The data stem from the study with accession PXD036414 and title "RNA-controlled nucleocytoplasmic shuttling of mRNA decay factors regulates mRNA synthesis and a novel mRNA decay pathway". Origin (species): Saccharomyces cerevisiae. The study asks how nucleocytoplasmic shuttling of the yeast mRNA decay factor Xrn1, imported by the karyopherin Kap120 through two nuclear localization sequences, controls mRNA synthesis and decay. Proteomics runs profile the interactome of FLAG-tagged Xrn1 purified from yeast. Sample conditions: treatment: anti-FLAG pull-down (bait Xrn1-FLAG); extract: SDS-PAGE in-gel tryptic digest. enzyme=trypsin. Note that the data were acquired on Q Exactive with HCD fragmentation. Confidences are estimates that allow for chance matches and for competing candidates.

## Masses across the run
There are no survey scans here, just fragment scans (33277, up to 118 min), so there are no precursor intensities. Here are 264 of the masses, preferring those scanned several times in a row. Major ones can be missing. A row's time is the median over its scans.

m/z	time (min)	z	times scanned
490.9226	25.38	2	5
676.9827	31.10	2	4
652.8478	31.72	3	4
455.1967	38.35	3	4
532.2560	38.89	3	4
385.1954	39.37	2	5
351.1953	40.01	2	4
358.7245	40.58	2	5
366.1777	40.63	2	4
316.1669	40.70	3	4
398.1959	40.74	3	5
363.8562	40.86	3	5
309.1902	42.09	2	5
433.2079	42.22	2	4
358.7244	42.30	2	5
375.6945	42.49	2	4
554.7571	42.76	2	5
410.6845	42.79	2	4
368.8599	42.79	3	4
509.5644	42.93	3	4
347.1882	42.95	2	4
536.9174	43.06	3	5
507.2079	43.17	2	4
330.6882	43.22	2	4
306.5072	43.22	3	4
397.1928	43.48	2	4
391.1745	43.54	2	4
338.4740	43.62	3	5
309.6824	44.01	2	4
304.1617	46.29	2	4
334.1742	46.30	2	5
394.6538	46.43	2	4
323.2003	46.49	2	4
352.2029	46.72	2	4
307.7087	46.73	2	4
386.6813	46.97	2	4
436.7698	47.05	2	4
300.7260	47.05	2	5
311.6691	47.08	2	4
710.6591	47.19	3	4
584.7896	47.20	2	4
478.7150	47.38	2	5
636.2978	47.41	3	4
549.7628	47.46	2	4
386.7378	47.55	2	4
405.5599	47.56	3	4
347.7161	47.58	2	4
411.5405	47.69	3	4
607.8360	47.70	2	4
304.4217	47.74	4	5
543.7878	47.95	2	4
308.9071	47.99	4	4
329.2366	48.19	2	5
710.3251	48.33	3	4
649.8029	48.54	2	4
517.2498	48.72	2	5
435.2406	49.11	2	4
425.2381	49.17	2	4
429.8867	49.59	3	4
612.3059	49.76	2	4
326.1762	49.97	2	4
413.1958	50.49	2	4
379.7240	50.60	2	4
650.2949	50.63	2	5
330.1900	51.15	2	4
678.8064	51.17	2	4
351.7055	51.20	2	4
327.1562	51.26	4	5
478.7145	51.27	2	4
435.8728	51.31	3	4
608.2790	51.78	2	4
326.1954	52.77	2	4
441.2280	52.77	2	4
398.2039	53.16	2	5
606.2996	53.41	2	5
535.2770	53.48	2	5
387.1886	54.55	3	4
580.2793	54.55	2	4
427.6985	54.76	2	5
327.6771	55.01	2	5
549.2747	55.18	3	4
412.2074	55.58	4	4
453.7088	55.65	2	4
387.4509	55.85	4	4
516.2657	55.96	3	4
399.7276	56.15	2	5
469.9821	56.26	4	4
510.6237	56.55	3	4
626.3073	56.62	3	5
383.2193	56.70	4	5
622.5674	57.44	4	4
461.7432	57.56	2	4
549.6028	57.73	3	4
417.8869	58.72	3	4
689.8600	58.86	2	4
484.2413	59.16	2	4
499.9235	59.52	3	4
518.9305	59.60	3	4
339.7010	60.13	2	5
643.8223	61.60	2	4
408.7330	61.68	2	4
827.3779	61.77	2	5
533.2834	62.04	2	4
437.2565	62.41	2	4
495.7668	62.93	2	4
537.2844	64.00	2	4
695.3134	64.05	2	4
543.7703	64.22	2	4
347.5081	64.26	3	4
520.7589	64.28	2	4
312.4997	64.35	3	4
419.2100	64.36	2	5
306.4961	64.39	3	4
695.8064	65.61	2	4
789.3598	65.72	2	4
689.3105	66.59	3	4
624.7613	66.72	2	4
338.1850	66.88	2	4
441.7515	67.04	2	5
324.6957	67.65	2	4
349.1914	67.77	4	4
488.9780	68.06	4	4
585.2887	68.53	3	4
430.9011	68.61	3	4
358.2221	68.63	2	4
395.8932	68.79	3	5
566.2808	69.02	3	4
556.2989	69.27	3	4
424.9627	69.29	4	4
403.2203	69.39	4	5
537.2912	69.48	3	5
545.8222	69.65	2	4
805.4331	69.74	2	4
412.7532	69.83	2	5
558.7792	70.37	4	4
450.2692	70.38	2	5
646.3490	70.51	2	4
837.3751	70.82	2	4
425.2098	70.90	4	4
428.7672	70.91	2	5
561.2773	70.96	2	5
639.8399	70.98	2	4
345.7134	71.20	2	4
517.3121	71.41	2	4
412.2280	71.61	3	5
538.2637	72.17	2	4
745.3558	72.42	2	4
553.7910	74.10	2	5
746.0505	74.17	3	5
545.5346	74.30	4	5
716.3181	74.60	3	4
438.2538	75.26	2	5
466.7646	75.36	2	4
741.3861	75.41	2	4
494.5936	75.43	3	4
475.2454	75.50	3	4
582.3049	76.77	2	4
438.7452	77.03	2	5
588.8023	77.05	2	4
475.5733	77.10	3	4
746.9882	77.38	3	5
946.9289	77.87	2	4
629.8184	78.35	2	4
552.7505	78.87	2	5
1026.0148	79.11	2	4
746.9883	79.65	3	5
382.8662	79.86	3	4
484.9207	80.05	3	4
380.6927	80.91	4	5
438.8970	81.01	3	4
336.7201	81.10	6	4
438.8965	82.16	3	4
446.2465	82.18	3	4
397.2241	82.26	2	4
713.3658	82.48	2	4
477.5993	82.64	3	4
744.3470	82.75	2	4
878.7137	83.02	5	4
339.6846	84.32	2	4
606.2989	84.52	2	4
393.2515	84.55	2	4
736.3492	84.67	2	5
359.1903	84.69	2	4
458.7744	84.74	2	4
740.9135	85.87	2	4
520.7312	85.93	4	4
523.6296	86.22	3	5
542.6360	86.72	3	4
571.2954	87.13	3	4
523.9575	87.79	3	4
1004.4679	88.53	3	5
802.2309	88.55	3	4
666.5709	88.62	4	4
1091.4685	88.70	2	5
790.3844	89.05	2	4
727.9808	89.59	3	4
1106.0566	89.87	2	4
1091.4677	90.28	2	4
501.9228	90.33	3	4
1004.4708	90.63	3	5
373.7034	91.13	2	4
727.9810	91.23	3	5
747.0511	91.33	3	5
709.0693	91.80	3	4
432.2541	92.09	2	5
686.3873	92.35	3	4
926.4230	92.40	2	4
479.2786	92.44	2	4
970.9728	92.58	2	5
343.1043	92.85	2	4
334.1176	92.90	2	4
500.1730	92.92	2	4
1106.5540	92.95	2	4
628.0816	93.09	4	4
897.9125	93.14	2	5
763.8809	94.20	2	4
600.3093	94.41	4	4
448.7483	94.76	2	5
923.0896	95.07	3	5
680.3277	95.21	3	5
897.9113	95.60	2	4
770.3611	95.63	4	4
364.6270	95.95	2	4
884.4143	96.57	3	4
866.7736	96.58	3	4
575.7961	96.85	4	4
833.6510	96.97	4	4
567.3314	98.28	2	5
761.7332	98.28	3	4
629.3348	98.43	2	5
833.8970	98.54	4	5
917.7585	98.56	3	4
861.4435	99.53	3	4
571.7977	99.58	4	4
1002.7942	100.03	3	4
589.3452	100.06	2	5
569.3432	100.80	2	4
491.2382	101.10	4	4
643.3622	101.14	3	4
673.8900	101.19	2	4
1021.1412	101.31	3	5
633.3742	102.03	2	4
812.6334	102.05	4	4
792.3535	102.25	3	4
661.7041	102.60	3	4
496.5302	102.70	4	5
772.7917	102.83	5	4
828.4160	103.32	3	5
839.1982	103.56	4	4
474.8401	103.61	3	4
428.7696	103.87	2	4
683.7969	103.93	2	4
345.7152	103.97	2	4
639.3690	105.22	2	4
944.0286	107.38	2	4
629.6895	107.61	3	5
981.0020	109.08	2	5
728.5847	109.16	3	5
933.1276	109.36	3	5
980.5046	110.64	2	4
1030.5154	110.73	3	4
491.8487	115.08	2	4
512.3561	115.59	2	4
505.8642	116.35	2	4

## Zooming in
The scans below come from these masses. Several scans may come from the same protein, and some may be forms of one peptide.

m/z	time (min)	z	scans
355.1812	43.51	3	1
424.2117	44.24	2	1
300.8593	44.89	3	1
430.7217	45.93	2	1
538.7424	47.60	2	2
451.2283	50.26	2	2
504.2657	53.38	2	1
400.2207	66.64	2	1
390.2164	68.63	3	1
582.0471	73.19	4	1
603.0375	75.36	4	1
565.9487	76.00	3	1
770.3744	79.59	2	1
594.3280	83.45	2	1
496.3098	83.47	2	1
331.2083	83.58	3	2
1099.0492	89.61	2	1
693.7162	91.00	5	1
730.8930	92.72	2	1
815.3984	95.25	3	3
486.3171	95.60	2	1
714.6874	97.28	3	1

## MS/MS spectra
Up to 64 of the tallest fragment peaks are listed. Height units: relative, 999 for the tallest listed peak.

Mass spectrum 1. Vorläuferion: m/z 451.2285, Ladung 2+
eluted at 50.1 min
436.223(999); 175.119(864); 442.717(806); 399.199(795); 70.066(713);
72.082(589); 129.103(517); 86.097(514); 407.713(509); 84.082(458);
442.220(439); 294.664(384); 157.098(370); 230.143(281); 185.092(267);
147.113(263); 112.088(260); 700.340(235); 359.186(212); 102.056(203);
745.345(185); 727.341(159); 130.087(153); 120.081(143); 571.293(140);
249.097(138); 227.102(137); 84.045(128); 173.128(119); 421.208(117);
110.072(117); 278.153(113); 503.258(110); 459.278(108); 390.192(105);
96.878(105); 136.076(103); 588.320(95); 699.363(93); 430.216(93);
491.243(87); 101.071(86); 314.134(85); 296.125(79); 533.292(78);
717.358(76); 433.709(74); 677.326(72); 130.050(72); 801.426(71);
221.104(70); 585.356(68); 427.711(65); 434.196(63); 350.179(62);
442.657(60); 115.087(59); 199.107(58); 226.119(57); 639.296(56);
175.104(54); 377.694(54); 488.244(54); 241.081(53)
Sequence: SPEERQR (95%)
Peak assignments: 175.119 y1; 459.278 y3; 588.320 y4; 294.664 y4^2; 717.358 y5; 359.186 y5^2; 407.713 y6^2; 185.092 b2; 314.134 b3; 727.341 b6; 571.293 y4-NH3; 700.340 y5-NH3; 350.179 y5-H2O^2; 399.199 y6-NH3^2; 296.125 b3-H2O; 157.098 a2; 442.220 parent-H2O^2; 442.717 parent-NH3^2; 199.107 int(PE-CO); 227.102 int(PE); 70.066 Imm-P; 84.045 Imm-E-H2O; 101.071 Imm-Q; 102.056 Imm-E; 112.088 Imm-R-NH3

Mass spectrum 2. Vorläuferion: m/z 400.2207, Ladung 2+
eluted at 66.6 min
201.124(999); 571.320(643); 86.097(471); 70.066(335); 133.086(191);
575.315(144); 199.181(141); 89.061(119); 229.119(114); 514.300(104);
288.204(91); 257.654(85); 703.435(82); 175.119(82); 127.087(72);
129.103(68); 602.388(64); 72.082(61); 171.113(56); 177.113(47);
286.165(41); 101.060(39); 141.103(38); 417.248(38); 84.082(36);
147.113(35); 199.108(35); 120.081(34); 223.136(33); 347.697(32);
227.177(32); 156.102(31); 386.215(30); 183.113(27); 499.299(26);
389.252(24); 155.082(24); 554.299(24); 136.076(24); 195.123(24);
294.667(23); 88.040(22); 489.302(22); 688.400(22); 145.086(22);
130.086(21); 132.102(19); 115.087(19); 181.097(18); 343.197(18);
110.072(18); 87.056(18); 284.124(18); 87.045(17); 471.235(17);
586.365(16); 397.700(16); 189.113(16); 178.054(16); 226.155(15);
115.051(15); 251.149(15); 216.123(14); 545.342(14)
Sequence: DIGPEIR (98%)
Peak assignments: 175.119 y1; 288.204 y2; 417.248 y3; 514.300 y4; 257.654 y4^2; 571.320 y5; 286.165 y5^2; 229.119 b2; 554.299 y5-NH3; 88.040 a1; 201.124 a2; 127.087 int(GP-CO); 155.082 int(GP); 171.113 int(IG); 284.124 int(GPE); 70.066 Imm-P; 86.097 Imm-L/I

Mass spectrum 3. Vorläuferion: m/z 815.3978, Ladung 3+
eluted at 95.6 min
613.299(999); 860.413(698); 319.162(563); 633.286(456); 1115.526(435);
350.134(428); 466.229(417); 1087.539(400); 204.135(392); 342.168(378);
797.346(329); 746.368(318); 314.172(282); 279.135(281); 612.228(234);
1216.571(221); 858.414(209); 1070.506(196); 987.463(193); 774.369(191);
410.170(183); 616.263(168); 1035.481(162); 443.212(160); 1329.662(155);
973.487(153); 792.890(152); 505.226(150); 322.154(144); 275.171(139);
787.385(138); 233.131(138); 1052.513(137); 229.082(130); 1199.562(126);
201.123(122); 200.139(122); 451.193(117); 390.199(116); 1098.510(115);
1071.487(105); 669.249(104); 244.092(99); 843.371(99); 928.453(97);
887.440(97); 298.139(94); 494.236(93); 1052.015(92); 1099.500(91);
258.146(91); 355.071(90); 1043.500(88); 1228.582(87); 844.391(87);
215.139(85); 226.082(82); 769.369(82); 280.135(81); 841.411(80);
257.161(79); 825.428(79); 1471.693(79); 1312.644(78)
Sequence: [Acetyl]-ADITDKTAEQLENLNIQDDQK (99%)
Peak assignments: 275.171 y2; 390.199 y3; 505.226 y4; 633.286 y5; 746.368 y6; 860.413 y7; 973.487 y8; 1087.539 y9; 1216.571 y10; 1329.662 y11; 1052.015 y18^2; 229.082 b2; 342.168 b3; 443.212 b4; 787.385 b7; 858.414 b8; 987.463 b9; 494.236 b9^2; 1115.526 b10; 1471.693 b13; 792.890 b14^2; 257.161 y2-H2O; 258.146 y2-NH3; 616.263 y5-NH3; 1070.506 y9-NH3; 1199.562 y10-NH3; 1312.644 y11-NH3; 1043.500 y18-NH3^2; 769.369 b7-H2O; 1098.510 b10-NH3; 841.411 b15-NH3^2; 314.172 a3; 215.139 int(IT); 226.082 int(EN-H2O); 244.092 int(EN); 1052.513 y18^2 iso1

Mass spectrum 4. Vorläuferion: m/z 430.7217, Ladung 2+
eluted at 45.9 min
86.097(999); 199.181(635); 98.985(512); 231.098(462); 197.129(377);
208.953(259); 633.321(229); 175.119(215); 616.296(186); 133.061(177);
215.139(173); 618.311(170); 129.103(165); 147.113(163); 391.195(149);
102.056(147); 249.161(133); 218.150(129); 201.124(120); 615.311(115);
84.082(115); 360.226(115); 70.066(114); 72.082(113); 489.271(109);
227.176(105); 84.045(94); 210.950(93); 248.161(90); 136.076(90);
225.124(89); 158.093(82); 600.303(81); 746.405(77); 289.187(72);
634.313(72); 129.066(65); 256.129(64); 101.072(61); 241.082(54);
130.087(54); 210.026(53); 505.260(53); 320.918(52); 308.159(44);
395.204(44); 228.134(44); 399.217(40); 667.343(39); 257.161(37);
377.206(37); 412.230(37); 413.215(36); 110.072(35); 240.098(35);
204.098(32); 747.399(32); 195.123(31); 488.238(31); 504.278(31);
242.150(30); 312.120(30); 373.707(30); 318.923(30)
Sequence: EIEEAAAK (99%)
Peak assignments: 147.113 y1; 218.150 y2; 289.187 y3; 360.226 y4; 489.271 y5; 618.311 y6; 129.103 y1-H2O; 130.087 y1-NH3; 201.124 y2-NH3; 600.303 y6-H2O; 225.124 b2-H2O; 102.056 a1; 215.139 a2; 84.045 Imm-E-H2O; 84.082 Imm-K-NH3; 86.097 Imm-L/I
Likely interfering peptide: LIQQETK (2+), giving 227.176 b2; 248.161 y2; 377.206 y3; 505.260 y4; 633.321 y5; 746.405 y6

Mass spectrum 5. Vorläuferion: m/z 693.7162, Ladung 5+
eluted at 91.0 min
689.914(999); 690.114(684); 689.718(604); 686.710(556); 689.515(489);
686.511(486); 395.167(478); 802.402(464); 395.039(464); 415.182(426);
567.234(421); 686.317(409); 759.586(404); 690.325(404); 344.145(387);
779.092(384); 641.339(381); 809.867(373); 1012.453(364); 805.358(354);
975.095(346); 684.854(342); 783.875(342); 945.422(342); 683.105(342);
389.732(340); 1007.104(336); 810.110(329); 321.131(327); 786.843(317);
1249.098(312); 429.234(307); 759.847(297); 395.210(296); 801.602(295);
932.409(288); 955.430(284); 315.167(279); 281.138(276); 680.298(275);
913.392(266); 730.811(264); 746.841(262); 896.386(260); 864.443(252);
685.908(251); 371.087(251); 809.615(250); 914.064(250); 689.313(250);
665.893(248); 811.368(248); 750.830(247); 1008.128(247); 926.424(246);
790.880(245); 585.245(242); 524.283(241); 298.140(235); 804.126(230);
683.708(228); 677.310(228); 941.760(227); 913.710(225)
Sequence: none found

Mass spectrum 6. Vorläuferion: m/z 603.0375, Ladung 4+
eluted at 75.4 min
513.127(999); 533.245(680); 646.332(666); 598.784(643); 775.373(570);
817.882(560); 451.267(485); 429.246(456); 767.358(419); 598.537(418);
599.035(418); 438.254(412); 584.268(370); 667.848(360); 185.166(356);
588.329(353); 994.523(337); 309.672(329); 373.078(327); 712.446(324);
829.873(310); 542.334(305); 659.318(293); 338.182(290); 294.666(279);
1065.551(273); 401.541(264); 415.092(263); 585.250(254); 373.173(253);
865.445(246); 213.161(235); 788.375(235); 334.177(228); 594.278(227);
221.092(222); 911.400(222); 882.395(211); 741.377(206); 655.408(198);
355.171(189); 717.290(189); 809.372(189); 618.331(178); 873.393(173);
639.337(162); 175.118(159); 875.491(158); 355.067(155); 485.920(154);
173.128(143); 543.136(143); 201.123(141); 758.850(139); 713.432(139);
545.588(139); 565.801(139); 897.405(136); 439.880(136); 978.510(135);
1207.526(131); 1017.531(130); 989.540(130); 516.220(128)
Sequence: FRDNIETSEDHSLNYHIYR (99%)
Peak assignments: 175.118 y1; 338.182 y2; 451.267 y3; 588.329 y4; 294.666 y4^2; 865.445 y6; 978.510 y7; 1065.551 y8; 401.541 y9^3; 659.318 y10^2; 439.880 y10^3; 767.358 y12^2; 817.882 y13^2; 545.588 y13^3; 882.395 y14^2; 533.245 b4; 646.332 b5; 775.373 b6; 1207.526 b10; 829.873 b14^2; 911.400 b15^2; 758.850 y12-NH3^2; 809.372 y13-NH3^2; 873.393 y14-H2O^2; 516.220 b4-NH3; 618.331 a5; 598.537 parent-H2O^4; 598.784 parent-NH3^4; 173.128 int(SL-CO); 201.123 int(SL); 599.035 parent-NH3^4 iso1

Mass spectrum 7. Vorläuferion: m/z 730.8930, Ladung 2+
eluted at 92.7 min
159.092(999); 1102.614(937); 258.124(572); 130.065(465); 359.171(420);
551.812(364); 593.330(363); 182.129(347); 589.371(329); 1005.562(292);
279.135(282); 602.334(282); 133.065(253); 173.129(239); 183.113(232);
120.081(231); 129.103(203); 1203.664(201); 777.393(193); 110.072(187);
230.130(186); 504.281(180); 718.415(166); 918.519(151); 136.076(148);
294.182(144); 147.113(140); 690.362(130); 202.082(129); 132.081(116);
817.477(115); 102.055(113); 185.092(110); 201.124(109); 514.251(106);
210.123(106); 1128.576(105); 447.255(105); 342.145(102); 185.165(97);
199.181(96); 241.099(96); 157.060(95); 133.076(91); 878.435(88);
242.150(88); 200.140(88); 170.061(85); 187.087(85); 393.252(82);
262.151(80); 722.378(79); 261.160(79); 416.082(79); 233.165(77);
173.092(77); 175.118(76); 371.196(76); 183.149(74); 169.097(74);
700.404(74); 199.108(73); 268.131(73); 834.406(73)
Sequence: WATPSTVEPVVFK (99%)
Peak assignments: 147.113 y1; 294.182 y2; 393.252 y3; 589.371 y5; 718.415 y6; 817.477 y7; 1005.562 y9; 1102.614 y10; 551.812 y10^2; 1203.664 y11; 602.334 y11^2; 258.124 b2; 359.171 b3; 129.103 y1-H2O; 700.404 y6-H2O; 593.330 y11-H2O^2; 230.130 a2; 722.378 parent-NH3^2; 173.092 int(AT); 173.129 int(TV-CO); 183.113 int(TV-H2O); 185.092 int(PS); 199.108 int(TP); 201.124 int(TV); 514.251 int(PSTVE); 102.055 Imm-E; 120.081 Imm-F; 159.092 Imm-W

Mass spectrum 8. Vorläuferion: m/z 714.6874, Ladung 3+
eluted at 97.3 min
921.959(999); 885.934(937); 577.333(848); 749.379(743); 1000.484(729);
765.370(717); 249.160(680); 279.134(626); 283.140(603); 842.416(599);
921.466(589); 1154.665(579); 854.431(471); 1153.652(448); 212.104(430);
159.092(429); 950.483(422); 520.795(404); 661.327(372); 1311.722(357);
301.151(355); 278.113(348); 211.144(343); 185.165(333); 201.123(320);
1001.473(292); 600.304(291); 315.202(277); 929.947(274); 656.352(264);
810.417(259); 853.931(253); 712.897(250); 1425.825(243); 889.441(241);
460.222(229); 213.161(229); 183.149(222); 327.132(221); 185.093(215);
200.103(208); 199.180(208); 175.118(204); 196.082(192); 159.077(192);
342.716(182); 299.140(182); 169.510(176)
Sequence: AAGTASWGELFTGKPAM[Oxidation]FQR (99%)
Peak assignments: 175.118 y1; 299.140 y4^2; 765.370 y6; 950.483 y8; 656.352 y11^2; 749.379 y13^2; 842.416 y14^2; 885.934 y15^2; 921.466 y16^2; 1000.484 y18^2; 200.103 b3; 301.151 b4; 810.417 y14-CH4SO^2; 853.931 y15-CH4SO^2; 283.140 b4-H2O; 159.092 Imm-W; 854.431 y15-CH4SO^2 iso1; 921.959 y16^2 iso1

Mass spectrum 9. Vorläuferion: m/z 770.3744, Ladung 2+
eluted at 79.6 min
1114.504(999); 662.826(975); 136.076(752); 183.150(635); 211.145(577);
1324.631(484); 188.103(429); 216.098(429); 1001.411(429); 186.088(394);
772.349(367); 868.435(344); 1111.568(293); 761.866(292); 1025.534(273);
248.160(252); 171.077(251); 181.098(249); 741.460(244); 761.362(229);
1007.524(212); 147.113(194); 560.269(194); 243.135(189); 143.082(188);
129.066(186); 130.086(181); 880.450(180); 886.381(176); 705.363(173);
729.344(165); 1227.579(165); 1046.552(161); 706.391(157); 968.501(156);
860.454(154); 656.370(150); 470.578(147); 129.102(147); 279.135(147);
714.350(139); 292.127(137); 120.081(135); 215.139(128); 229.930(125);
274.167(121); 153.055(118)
Sequence: NTPILDNPDYYSK (99%)
Peak assignments: 147.113 y1; 560.269 y4; 772.349 y6; 886.381 y7; 1001.411 y8; 1114.504 y9; 1227.579 y10; 1324.631 y11; 662.826 y11^2; 216.098 b2; 129.102 y1-H2O; 130.086 y1-NH3; 188.103 a2; 761.362 parent-H2O^2; 761.866 parent-NH3^2; 183.150 int(PI-CO); 211.145 int(PI); 136.076 Imm-Y

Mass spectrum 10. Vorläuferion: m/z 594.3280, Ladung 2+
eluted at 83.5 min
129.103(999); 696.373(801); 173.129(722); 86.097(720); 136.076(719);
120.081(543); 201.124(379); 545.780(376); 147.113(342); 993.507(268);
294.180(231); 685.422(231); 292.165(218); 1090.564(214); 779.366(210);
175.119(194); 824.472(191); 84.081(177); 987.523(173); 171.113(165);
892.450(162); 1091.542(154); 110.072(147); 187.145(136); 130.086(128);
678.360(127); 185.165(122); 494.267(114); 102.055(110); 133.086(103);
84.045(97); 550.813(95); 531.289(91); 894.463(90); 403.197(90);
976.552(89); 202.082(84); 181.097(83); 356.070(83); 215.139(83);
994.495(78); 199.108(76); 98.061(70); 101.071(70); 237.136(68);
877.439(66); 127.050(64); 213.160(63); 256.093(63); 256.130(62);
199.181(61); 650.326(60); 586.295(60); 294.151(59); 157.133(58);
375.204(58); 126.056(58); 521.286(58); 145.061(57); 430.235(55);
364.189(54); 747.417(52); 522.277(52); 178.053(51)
Sequence: SLYKPSAFFK (99%)
Peak assignments: 147.113 y1; 294.180 y2; 696.373 y6; 824.472 y7; 987.523 y8; 494.267 y8^2; 550.813 y9^2; 201.124 b2; 364.189 b3; 747.417 b7; 894.463 b8; 129.103 y1-H2O; 130.086 y1-NH3; 678.360 y6-H2O; 877.439 b8-NH3; 173.129 a2; 256.130 int(PSA); 292.165 int(YK); 403.197 int(PSAF); 84.081 Imm-K-NH3; 86.097 Imm-L/I; 120.081 Imm-F; 136.076 Imm-Y

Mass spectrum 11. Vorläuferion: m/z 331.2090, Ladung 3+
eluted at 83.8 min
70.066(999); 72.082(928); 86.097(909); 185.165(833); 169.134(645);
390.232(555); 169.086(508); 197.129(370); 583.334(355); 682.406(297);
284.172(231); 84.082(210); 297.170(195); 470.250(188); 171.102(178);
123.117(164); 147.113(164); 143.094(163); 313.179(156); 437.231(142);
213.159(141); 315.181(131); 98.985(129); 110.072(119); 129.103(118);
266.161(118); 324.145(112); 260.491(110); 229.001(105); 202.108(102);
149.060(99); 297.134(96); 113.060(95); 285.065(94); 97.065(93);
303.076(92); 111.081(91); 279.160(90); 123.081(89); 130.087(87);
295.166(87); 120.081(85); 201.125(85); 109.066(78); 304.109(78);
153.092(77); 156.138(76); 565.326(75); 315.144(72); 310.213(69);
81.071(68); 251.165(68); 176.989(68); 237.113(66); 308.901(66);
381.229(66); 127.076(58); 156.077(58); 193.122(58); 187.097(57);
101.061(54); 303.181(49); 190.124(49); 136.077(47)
Sequence: VLPVIWHK (99%)
Peak assignments: 147.113 y1; 284.172 y2; 470.250 y3; 583.334 y4; 682.406 y5; 390.232 y6^2; 260.491 y6^3; 213.159 b2; 310.213 b3; 129.103 y1-H2O; 130.087 y1-NH3; 266.161 y2-H2O; 565.326 y4-H2O; 185.165 a2; 169.134 int(PV-CO); 197.129 int(PV); 324.145 int(WH); 437.231 int(IWH); 70.066 Imm-P; 72.082 Imm-V; 84.082 Imm-K-NH3; 86.097 Imm-L/I; 110.072 Imm-H

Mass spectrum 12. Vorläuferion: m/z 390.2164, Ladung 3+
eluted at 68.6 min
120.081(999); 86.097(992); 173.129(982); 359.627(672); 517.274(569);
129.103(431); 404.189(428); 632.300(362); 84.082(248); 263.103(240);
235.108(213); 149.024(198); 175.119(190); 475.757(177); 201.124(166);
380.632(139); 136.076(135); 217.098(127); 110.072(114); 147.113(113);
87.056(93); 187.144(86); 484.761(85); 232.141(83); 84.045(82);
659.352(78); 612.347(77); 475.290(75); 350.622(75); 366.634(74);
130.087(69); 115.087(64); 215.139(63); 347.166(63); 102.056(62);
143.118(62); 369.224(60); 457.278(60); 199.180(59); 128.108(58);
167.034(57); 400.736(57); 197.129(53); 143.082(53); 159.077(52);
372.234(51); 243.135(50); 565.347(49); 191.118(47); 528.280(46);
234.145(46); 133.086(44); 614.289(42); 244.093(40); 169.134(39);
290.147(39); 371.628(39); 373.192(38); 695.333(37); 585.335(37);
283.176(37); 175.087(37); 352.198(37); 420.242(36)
Sequence: SLENLHLQSK (99%)
Peak assignments: 147.113 y1; 234.145 y2; 475.290 y4; 612.347 y5; 420.242 y7^2; 484.761 y8^2; 201.124 b2; 129.103 y1-H2O; 130.087 y1-NH3; 457.278 y4-H2O; 475.757 y8-H2O^2; 173.129 a2; 84.045 Imm-E-H2O; 84.082 Imm-K-NH3; 86.097 Imm-L/I; 87.056 Imm-N; 102.056 Imm-E; 110.072 Imm-H

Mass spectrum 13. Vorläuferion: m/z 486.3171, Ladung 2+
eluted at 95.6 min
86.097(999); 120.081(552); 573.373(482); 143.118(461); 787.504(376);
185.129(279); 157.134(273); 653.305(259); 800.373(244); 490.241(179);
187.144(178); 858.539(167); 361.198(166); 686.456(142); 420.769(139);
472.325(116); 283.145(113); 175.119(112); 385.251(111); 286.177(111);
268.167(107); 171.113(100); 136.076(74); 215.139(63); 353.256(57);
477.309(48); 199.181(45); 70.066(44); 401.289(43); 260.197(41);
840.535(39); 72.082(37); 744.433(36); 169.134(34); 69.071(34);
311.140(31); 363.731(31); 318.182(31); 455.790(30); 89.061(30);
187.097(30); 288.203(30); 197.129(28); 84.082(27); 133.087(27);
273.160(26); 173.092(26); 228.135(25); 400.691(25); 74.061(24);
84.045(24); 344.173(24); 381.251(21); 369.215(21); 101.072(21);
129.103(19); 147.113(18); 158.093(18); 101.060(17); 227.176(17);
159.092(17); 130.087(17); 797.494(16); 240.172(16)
Sequence: IATITALLR (99%)
Peak assignments: 175.119 y1; 288.203 y2; 401.289 y3; 472.325 y4; 573.373 y5; 686.456 y6; 787.504 y7; 858.539 y8; 185.129 b2; 286.177 b3; 158.093 y1-NH3; 385.251 y7-H2O^2; 840.535 y8-H2O; 420.769 y8-H2O^2; 268.167 b3-H2O; 381.251 b4-H2O; 157.134 a2; 477.309 parent-H2O^2; 173.092 int(AT); 187.144 int(TI-CO); 197.129 int(TI-H2O); 199.181 int(LL-CO); 215.139 int(TI); 227.176 int(LL); 74.061 Imm-T; 86.097 Imm-L/I

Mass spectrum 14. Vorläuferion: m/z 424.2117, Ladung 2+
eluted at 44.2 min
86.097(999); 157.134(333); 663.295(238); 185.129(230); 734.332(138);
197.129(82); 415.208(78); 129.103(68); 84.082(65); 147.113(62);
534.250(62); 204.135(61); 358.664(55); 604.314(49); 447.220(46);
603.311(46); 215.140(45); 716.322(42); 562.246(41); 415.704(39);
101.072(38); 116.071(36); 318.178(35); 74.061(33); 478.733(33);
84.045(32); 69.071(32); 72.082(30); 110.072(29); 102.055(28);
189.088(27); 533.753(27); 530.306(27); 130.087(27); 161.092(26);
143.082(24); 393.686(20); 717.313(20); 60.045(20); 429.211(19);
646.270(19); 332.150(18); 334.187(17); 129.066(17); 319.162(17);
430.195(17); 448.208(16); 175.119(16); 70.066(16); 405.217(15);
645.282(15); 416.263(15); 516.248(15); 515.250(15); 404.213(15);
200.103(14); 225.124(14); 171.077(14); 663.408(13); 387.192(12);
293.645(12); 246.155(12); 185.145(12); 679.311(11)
Sequence: IATDENGK (99%)
Peak assignments: 147.113 y1; 204.135 y2; 318.178 y3; 447.220 y4; 562.246 y5; 663.295 y6; 332.150 y6^2; 734.332 y7; 185.129 b2; 129.103 y1-H2O; 130.087 y1-NH3; 429.211 y4-H2O; 430.195 y4-NH3; 645.282 y6-H2O; 646.270 y6-NH3; 716.322 y7-H2O; 358.664 y7-H2O^2; 157.134 a2; 415.208 parent-H2O^2; 74.061 Imm-T; 84.045 Imm-E-H2O; 84.082 Imm-K-NH3; 86.097 Imm-L/I; 102.055 Imm-E

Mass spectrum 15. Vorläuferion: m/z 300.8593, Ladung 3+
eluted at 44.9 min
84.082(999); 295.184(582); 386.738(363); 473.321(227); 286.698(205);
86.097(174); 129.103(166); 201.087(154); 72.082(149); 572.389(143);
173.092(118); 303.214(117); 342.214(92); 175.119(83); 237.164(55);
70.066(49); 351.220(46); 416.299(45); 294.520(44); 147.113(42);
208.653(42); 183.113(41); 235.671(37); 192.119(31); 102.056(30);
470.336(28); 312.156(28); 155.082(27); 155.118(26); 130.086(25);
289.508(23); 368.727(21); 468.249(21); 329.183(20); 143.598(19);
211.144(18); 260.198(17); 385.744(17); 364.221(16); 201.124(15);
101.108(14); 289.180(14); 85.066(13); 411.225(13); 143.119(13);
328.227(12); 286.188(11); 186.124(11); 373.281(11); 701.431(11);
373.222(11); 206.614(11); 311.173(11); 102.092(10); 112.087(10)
Sequence: KAEVGLKR (99%)
Peak assignments: 175.119 y1; 303.214 y2; 416.299 y3; 208.653 y3^2; 473.321 y4; 237.164 y4^2; 572.389 y5; 286.698 y5^2; 701.431 y6; 351.220 y6^2; 386.738 y7^2; 329.183 b3; 286.188 y2-NH3; 143.598 y2-NH3^2; 342.214 y6-H2O^2; 183.113 b2-NH3; 311.173 b3-H2O; 312.156 b3-NH3; 411.225 b4-NH3; 468.249 b5-NH3; 101.108 a1; 295.184 parent-NH3^3; 173.092 int(AE-CO); 201.087 int(AE); 72.082 Imm-V; 84.082 Imm-K-NH3; 86.097 Imm-L/I; 102.056 Imm-E; 112.087 Imm-R-NH3

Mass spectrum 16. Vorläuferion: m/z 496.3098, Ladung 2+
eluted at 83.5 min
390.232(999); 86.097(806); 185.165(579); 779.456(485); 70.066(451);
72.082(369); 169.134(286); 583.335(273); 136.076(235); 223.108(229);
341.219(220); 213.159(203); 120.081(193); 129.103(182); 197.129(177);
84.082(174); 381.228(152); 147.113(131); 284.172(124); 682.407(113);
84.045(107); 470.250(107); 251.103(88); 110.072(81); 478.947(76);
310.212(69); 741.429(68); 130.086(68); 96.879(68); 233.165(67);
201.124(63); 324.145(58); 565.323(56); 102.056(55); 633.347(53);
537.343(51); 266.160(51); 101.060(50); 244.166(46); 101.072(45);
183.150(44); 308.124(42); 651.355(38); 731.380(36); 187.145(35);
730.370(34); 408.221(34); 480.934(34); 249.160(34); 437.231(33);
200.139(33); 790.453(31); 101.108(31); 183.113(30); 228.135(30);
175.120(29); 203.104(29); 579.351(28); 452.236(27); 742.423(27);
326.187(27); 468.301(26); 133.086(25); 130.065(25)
The same neutral mass as scan 11, at another charge and at about the same time. The peaks in common include scan 11's b2, b3, y1, y2, y3, y4, y5 and y6^2.
Sequence: VLPVIWHK (99%)
Peak assignments: 147.113 y1; 284.172 y2; 470.250 y3; 583.335 y4; 682.407 y5; 779.456 y6; 390.232 y6^2; 213.159 b2; 310.212 b3; 129.103 y1-H2O; 130.086 y1-NH3; 266.160 y2-H2O; 565.323 y4-H2O; 185.165 a2; 169.134 int(PV-CO); 197.129 int(PV); 324.145 int(WH); 437.231 int(IWH); 633.347 int(PVIWH); 70.066 Imm-P; 72.082 Imm-V; 84.082 Imm-K-NH3; 86.097 Imm-L/I; 101.108 Imm-K; 110.072 Imm-H

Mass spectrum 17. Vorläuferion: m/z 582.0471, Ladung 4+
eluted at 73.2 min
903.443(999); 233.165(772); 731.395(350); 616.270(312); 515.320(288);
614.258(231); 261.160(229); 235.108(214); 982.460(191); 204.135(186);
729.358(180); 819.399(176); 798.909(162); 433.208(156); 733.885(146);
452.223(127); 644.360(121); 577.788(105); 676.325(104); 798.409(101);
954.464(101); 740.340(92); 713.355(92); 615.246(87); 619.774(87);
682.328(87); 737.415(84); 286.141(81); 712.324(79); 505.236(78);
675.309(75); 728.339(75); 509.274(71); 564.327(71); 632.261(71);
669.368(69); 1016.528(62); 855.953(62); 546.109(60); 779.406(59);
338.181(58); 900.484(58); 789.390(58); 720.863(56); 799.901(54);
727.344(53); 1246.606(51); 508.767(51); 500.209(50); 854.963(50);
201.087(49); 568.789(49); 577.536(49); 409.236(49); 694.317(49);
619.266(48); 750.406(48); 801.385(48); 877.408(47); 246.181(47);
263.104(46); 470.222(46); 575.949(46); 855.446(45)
Sequence: ERDSQLEETKAHYTNLYVK at M+1 (90%)
Peak assignments: 246.181 y2; 737.415 y6; 900.484 y7; 669.368 y11^2; 733.885 y12^2; 798.409 y13^2; 854.963 y14^2; 616.270 b5; 729.358 b6; 789.390 y13-H2O^2; 712.324 b6-NH3; 577.536 parent-NH3^4; 577.788 parent-NH3^4 iso1; 798.909 y13^2 iso1

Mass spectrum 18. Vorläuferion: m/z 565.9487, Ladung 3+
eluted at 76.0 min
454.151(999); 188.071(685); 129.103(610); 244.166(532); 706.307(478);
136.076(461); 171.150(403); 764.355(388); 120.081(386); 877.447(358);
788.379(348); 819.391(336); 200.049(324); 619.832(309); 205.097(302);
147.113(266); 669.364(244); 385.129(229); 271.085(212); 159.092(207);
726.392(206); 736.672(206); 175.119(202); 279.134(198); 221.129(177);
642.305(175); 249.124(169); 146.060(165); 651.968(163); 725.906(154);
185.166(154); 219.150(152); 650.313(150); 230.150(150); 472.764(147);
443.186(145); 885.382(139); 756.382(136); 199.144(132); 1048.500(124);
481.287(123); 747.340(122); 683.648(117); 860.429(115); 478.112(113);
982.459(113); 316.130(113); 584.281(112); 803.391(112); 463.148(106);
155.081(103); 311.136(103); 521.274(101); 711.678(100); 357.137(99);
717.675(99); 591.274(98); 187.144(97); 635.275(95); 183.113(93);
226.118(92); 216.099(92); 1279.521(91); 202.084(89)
Sequence: KYTGAENLLAM[Oxidation]EDPK (99%)
Peak assignments: 147.113 y1; 244.166 y2; 635.275 y5; 706.307 y6; 819.391 y7; 521.274 b5; 650.313 b6; 764.355 b7; 877.447 b8; 129.103 y1-H2O; 642.305 y6-CH4SO; 747.340 b7-NH3; 860.429 b8-NH3; 463.148 int(AM[Oxidation]ED); 136.076 Imm-Y

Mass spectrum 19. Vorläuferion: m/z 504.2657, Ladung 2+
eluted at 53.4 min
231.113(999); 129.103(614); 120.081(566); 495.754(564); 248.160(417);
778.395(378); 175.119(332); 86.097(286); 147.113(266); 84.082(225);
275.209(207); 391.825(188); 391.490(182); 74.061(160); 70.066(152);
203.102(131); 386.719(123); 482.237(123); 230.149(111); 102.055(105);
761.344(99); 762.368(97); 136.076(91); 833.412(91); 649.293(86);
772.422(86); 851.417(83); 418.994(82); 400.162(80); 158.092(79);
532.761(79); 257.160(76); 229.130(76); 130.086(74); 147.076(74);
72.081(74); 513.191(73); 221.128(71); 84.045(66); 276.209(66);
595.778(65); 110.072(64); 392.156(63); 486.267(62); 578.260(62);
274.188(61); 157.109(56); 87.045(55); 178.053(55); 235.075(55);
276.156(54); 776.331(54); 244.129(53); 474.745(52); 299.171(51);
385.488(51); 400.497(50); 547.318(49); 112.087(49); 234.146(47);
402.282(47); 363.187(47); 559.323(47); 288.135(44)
Sequence: RYEEAIAR (99%)
Peak assignments: 175.119 y1; 559.323 y5; 851.417 y7; 578.260 b4; 649.293 b5; 762.368 b6; 833.412 b7; 157.109 y1-H2O; 158.092 y1-NH3; 229.130 y2-NH3; 495.754 parent-NH3^2; 84.045 Imm-E-H2O; 86.097 Imm-L/I; 102.055 Imm-E; 112.087 Imm-R-NH3; 136.076 Imm-Y

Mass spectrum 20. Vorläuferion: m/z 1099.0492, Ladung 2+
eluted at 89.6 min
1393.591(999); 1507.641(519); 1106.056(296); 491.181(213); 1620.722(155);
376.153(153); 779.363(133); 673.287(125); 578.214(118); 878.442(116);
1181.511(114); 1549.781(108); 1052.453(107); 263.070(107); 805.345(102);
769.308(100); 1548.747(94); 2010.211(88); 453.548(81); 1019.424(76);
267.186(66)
Sequence: no confident match
Several fragments fit a peptide of similar m/z: M[Oxidation]DLDSINPDETEEEFQNR (2+), giving 263.070 b2; 376.153 b3; 491.181 b4; 578.214 b5; 805.345 b7; 1181.511 y9; 1393.591 y11; 1620.722 y13

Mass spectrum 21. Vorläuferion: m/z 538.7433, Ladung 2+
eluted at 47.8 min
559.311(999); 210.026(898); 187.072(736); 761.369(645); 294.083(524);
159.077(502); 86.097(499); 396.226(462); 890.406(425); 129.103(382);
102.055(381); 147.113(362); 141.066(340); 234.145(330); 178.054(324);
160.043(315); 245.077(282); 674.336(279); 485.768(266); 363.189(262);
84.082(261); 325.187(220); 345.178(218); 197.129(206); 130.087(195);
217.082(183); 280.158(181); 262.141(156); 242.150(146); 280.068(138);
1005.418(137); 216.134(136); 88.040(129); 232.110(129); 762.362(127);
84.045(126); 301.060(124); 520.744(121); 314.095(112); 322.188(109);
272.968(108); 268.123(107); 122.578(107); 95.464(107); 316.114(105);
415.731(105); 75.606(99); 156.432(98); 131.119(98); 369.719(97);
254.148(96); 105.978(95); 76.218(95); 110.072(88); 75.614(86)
Sequence: ADESDPVESK (99%)
Peak assignments: 147.113 y1; 234.145 y2; 363.189 y3; 559.311 y5; 280.158 y5^2; 674.336 y6; 761.369 y7; 890.406 y8; 187.072 b2; 316.114 b3; 129.103 y1-H2O; 130.087 y1-NH3; 216.134 y2-H2O; 345.178 y3-H2O; 159.077 a2; 84.045 Imm-E-H2O; 84.082 Imm-K-NH3; 88.040 Imm-D; 102.055 Imm-E

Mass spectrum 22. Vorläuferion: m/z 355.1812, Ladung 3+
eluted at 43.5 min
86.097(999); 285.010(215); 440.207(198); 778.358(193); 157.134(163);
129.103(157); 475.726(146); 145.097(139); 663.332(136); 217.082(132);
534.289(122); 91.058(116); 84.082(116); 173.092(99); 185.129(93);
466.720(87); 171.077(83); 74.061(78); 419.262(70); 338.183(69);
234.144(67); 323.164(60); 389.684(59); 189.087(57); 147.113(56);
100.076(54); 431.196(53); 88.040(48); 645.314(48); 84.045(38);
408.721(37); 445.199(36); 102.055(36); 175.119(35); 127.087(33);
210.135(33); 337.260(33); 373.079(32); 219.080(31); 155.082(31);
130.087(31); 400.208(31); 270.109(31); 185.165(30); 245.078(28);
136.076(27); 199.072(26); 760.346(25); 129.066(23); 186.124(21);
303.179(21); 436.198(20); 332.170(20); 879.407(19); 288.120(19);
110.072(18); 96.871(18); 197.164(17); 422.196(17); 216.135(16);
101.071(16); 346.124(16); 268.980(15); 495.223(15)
Against scan 14, this peptide measures about 216.11 Da heavier. Recurring here: that scan's b2 and y1. Moved by the same mass, divided by the ion's charge: that scan's y3 to 534.289 (y5 here), y4 to 663.332 (y6 here), y5 to 778.358 (y7 here), y6 to 879.407 (y8 here), y6^2 to 440.207 (y8^2 here).
Sequence: IATDEN[Deamidated]GKSK (99%)
Peak assignments: 147.113 y1; 74.061 y1^2; 234.144 y2; 419.262 y4; 210.135 y4^2; 534.289 y5; 663.332 y6; 332.170 y6^2; 778.358 y7; 389.684 y7^2; 879.407 y8; 440.207 y8^2; 475.726 y9^2; 185.129 b2; 129.103 y1-H2O; 130.087 y1-NH3; 216.135 y2-H2O; 323.164 y6-H2O^2; 760.346 y7-H2O; 466.720 y9-H2O^2; 157.134 a2; 145.097 int(AT-CO); 155.082 int(AT-H2O); 173.092 int(AT); 186.124 int(GK); 189.087 int(TD-CO); 199.072 int(TD-H2O); 217.082 int(TD); 245.078 int(DE); 270.109 int(ATD-H2O); 288.120 int(ATD); 346.124 int(TDE); 84.045 Imm-E-H2O; 84.082 Imm-K-NH3; 86.097 Imm-L/I; 88.040 Imm-D; 102.055 Imm-E

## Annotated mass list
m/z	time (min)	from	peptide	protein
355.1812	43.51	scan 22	IATDEN[Deamidated]GKSK	PAB1
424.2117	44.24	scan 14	IATDENGK	PAB1
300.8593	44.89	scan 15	KAEVGLKR	SSB2 (or a close relative)
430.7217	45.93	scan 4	EIEEAAAK	RPG1
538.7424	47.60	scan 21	ADESDPVESK	MAP2
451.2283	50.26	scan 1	SPEERQR	SKN7
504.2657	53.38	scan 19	RYEEAIAR	RPG1
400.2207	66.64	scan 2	DIGPEIR	ENP1
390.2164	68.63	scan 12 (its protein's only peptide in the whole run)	SLENLHLQSK	RQT4 (rests on one peptide)
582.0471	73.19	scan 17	ERDSQLEETKAHYTNLYVK at M+1	PAB1
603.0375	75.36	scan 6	FRDNIETSEDHSLNYHIYR	ENP1
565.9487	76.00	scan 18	KYTGAENLLAM[Oxidation]EDPK	MAP2
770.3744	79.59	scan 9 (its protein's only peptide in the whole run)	NTPILDNPDYYSK	NUP157 (rests on one peptide)
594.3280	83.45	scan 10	SLYKPSAFFK	ENP1
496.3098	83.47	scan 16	VLPVIWHK	ENP1
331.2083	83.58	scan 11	VLPVIWHK	ENP1
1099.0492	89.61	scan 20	unknown	-
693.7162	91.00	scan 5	unknown	-
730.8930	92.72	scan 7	WATPSTVEPVVFK	RPG1
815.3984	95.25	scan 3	[Acetyl]-ADITDKTAEQLENLNIQDDQK	PAB1
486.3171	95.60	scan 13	IATITALLR	GCD6
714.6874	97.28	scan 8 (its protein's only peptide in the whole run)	AAGTASWGELFTGKPAM[Oxidation]FQR	HXT1 (rests on one peptide)

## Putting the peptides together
- Scans 2, 6, 10, 11 and 16: 4 peptides of Essential nuclear protein 1 (ENP1, P38333). These scans cover residues 287-305, 310-319, 412-419 and 451-457 of its 483 residues.
- Scans 3, 14, 17 and 22: 4 peptides of Polyadenylate-binding protein, cytoplasmic and nuclear (PAB1, P04147). These scans cover residues 2-22, 157-166 and 206-224 of its 577 residues.
- Scans 4, 7 and 19: 3 peptides of Eukaryotic translation initiation factor 3 subunit A (RPG1, P38249). These scans cover residues 42-54, 826-833 and 859-866 of its 964 residues.
- Scans 18 and 21: 2 peptides of Methionine aminopeptidase 2 (MAP2, P38174). These scans cover residues 32-41 and 142-156 of its 421 residues.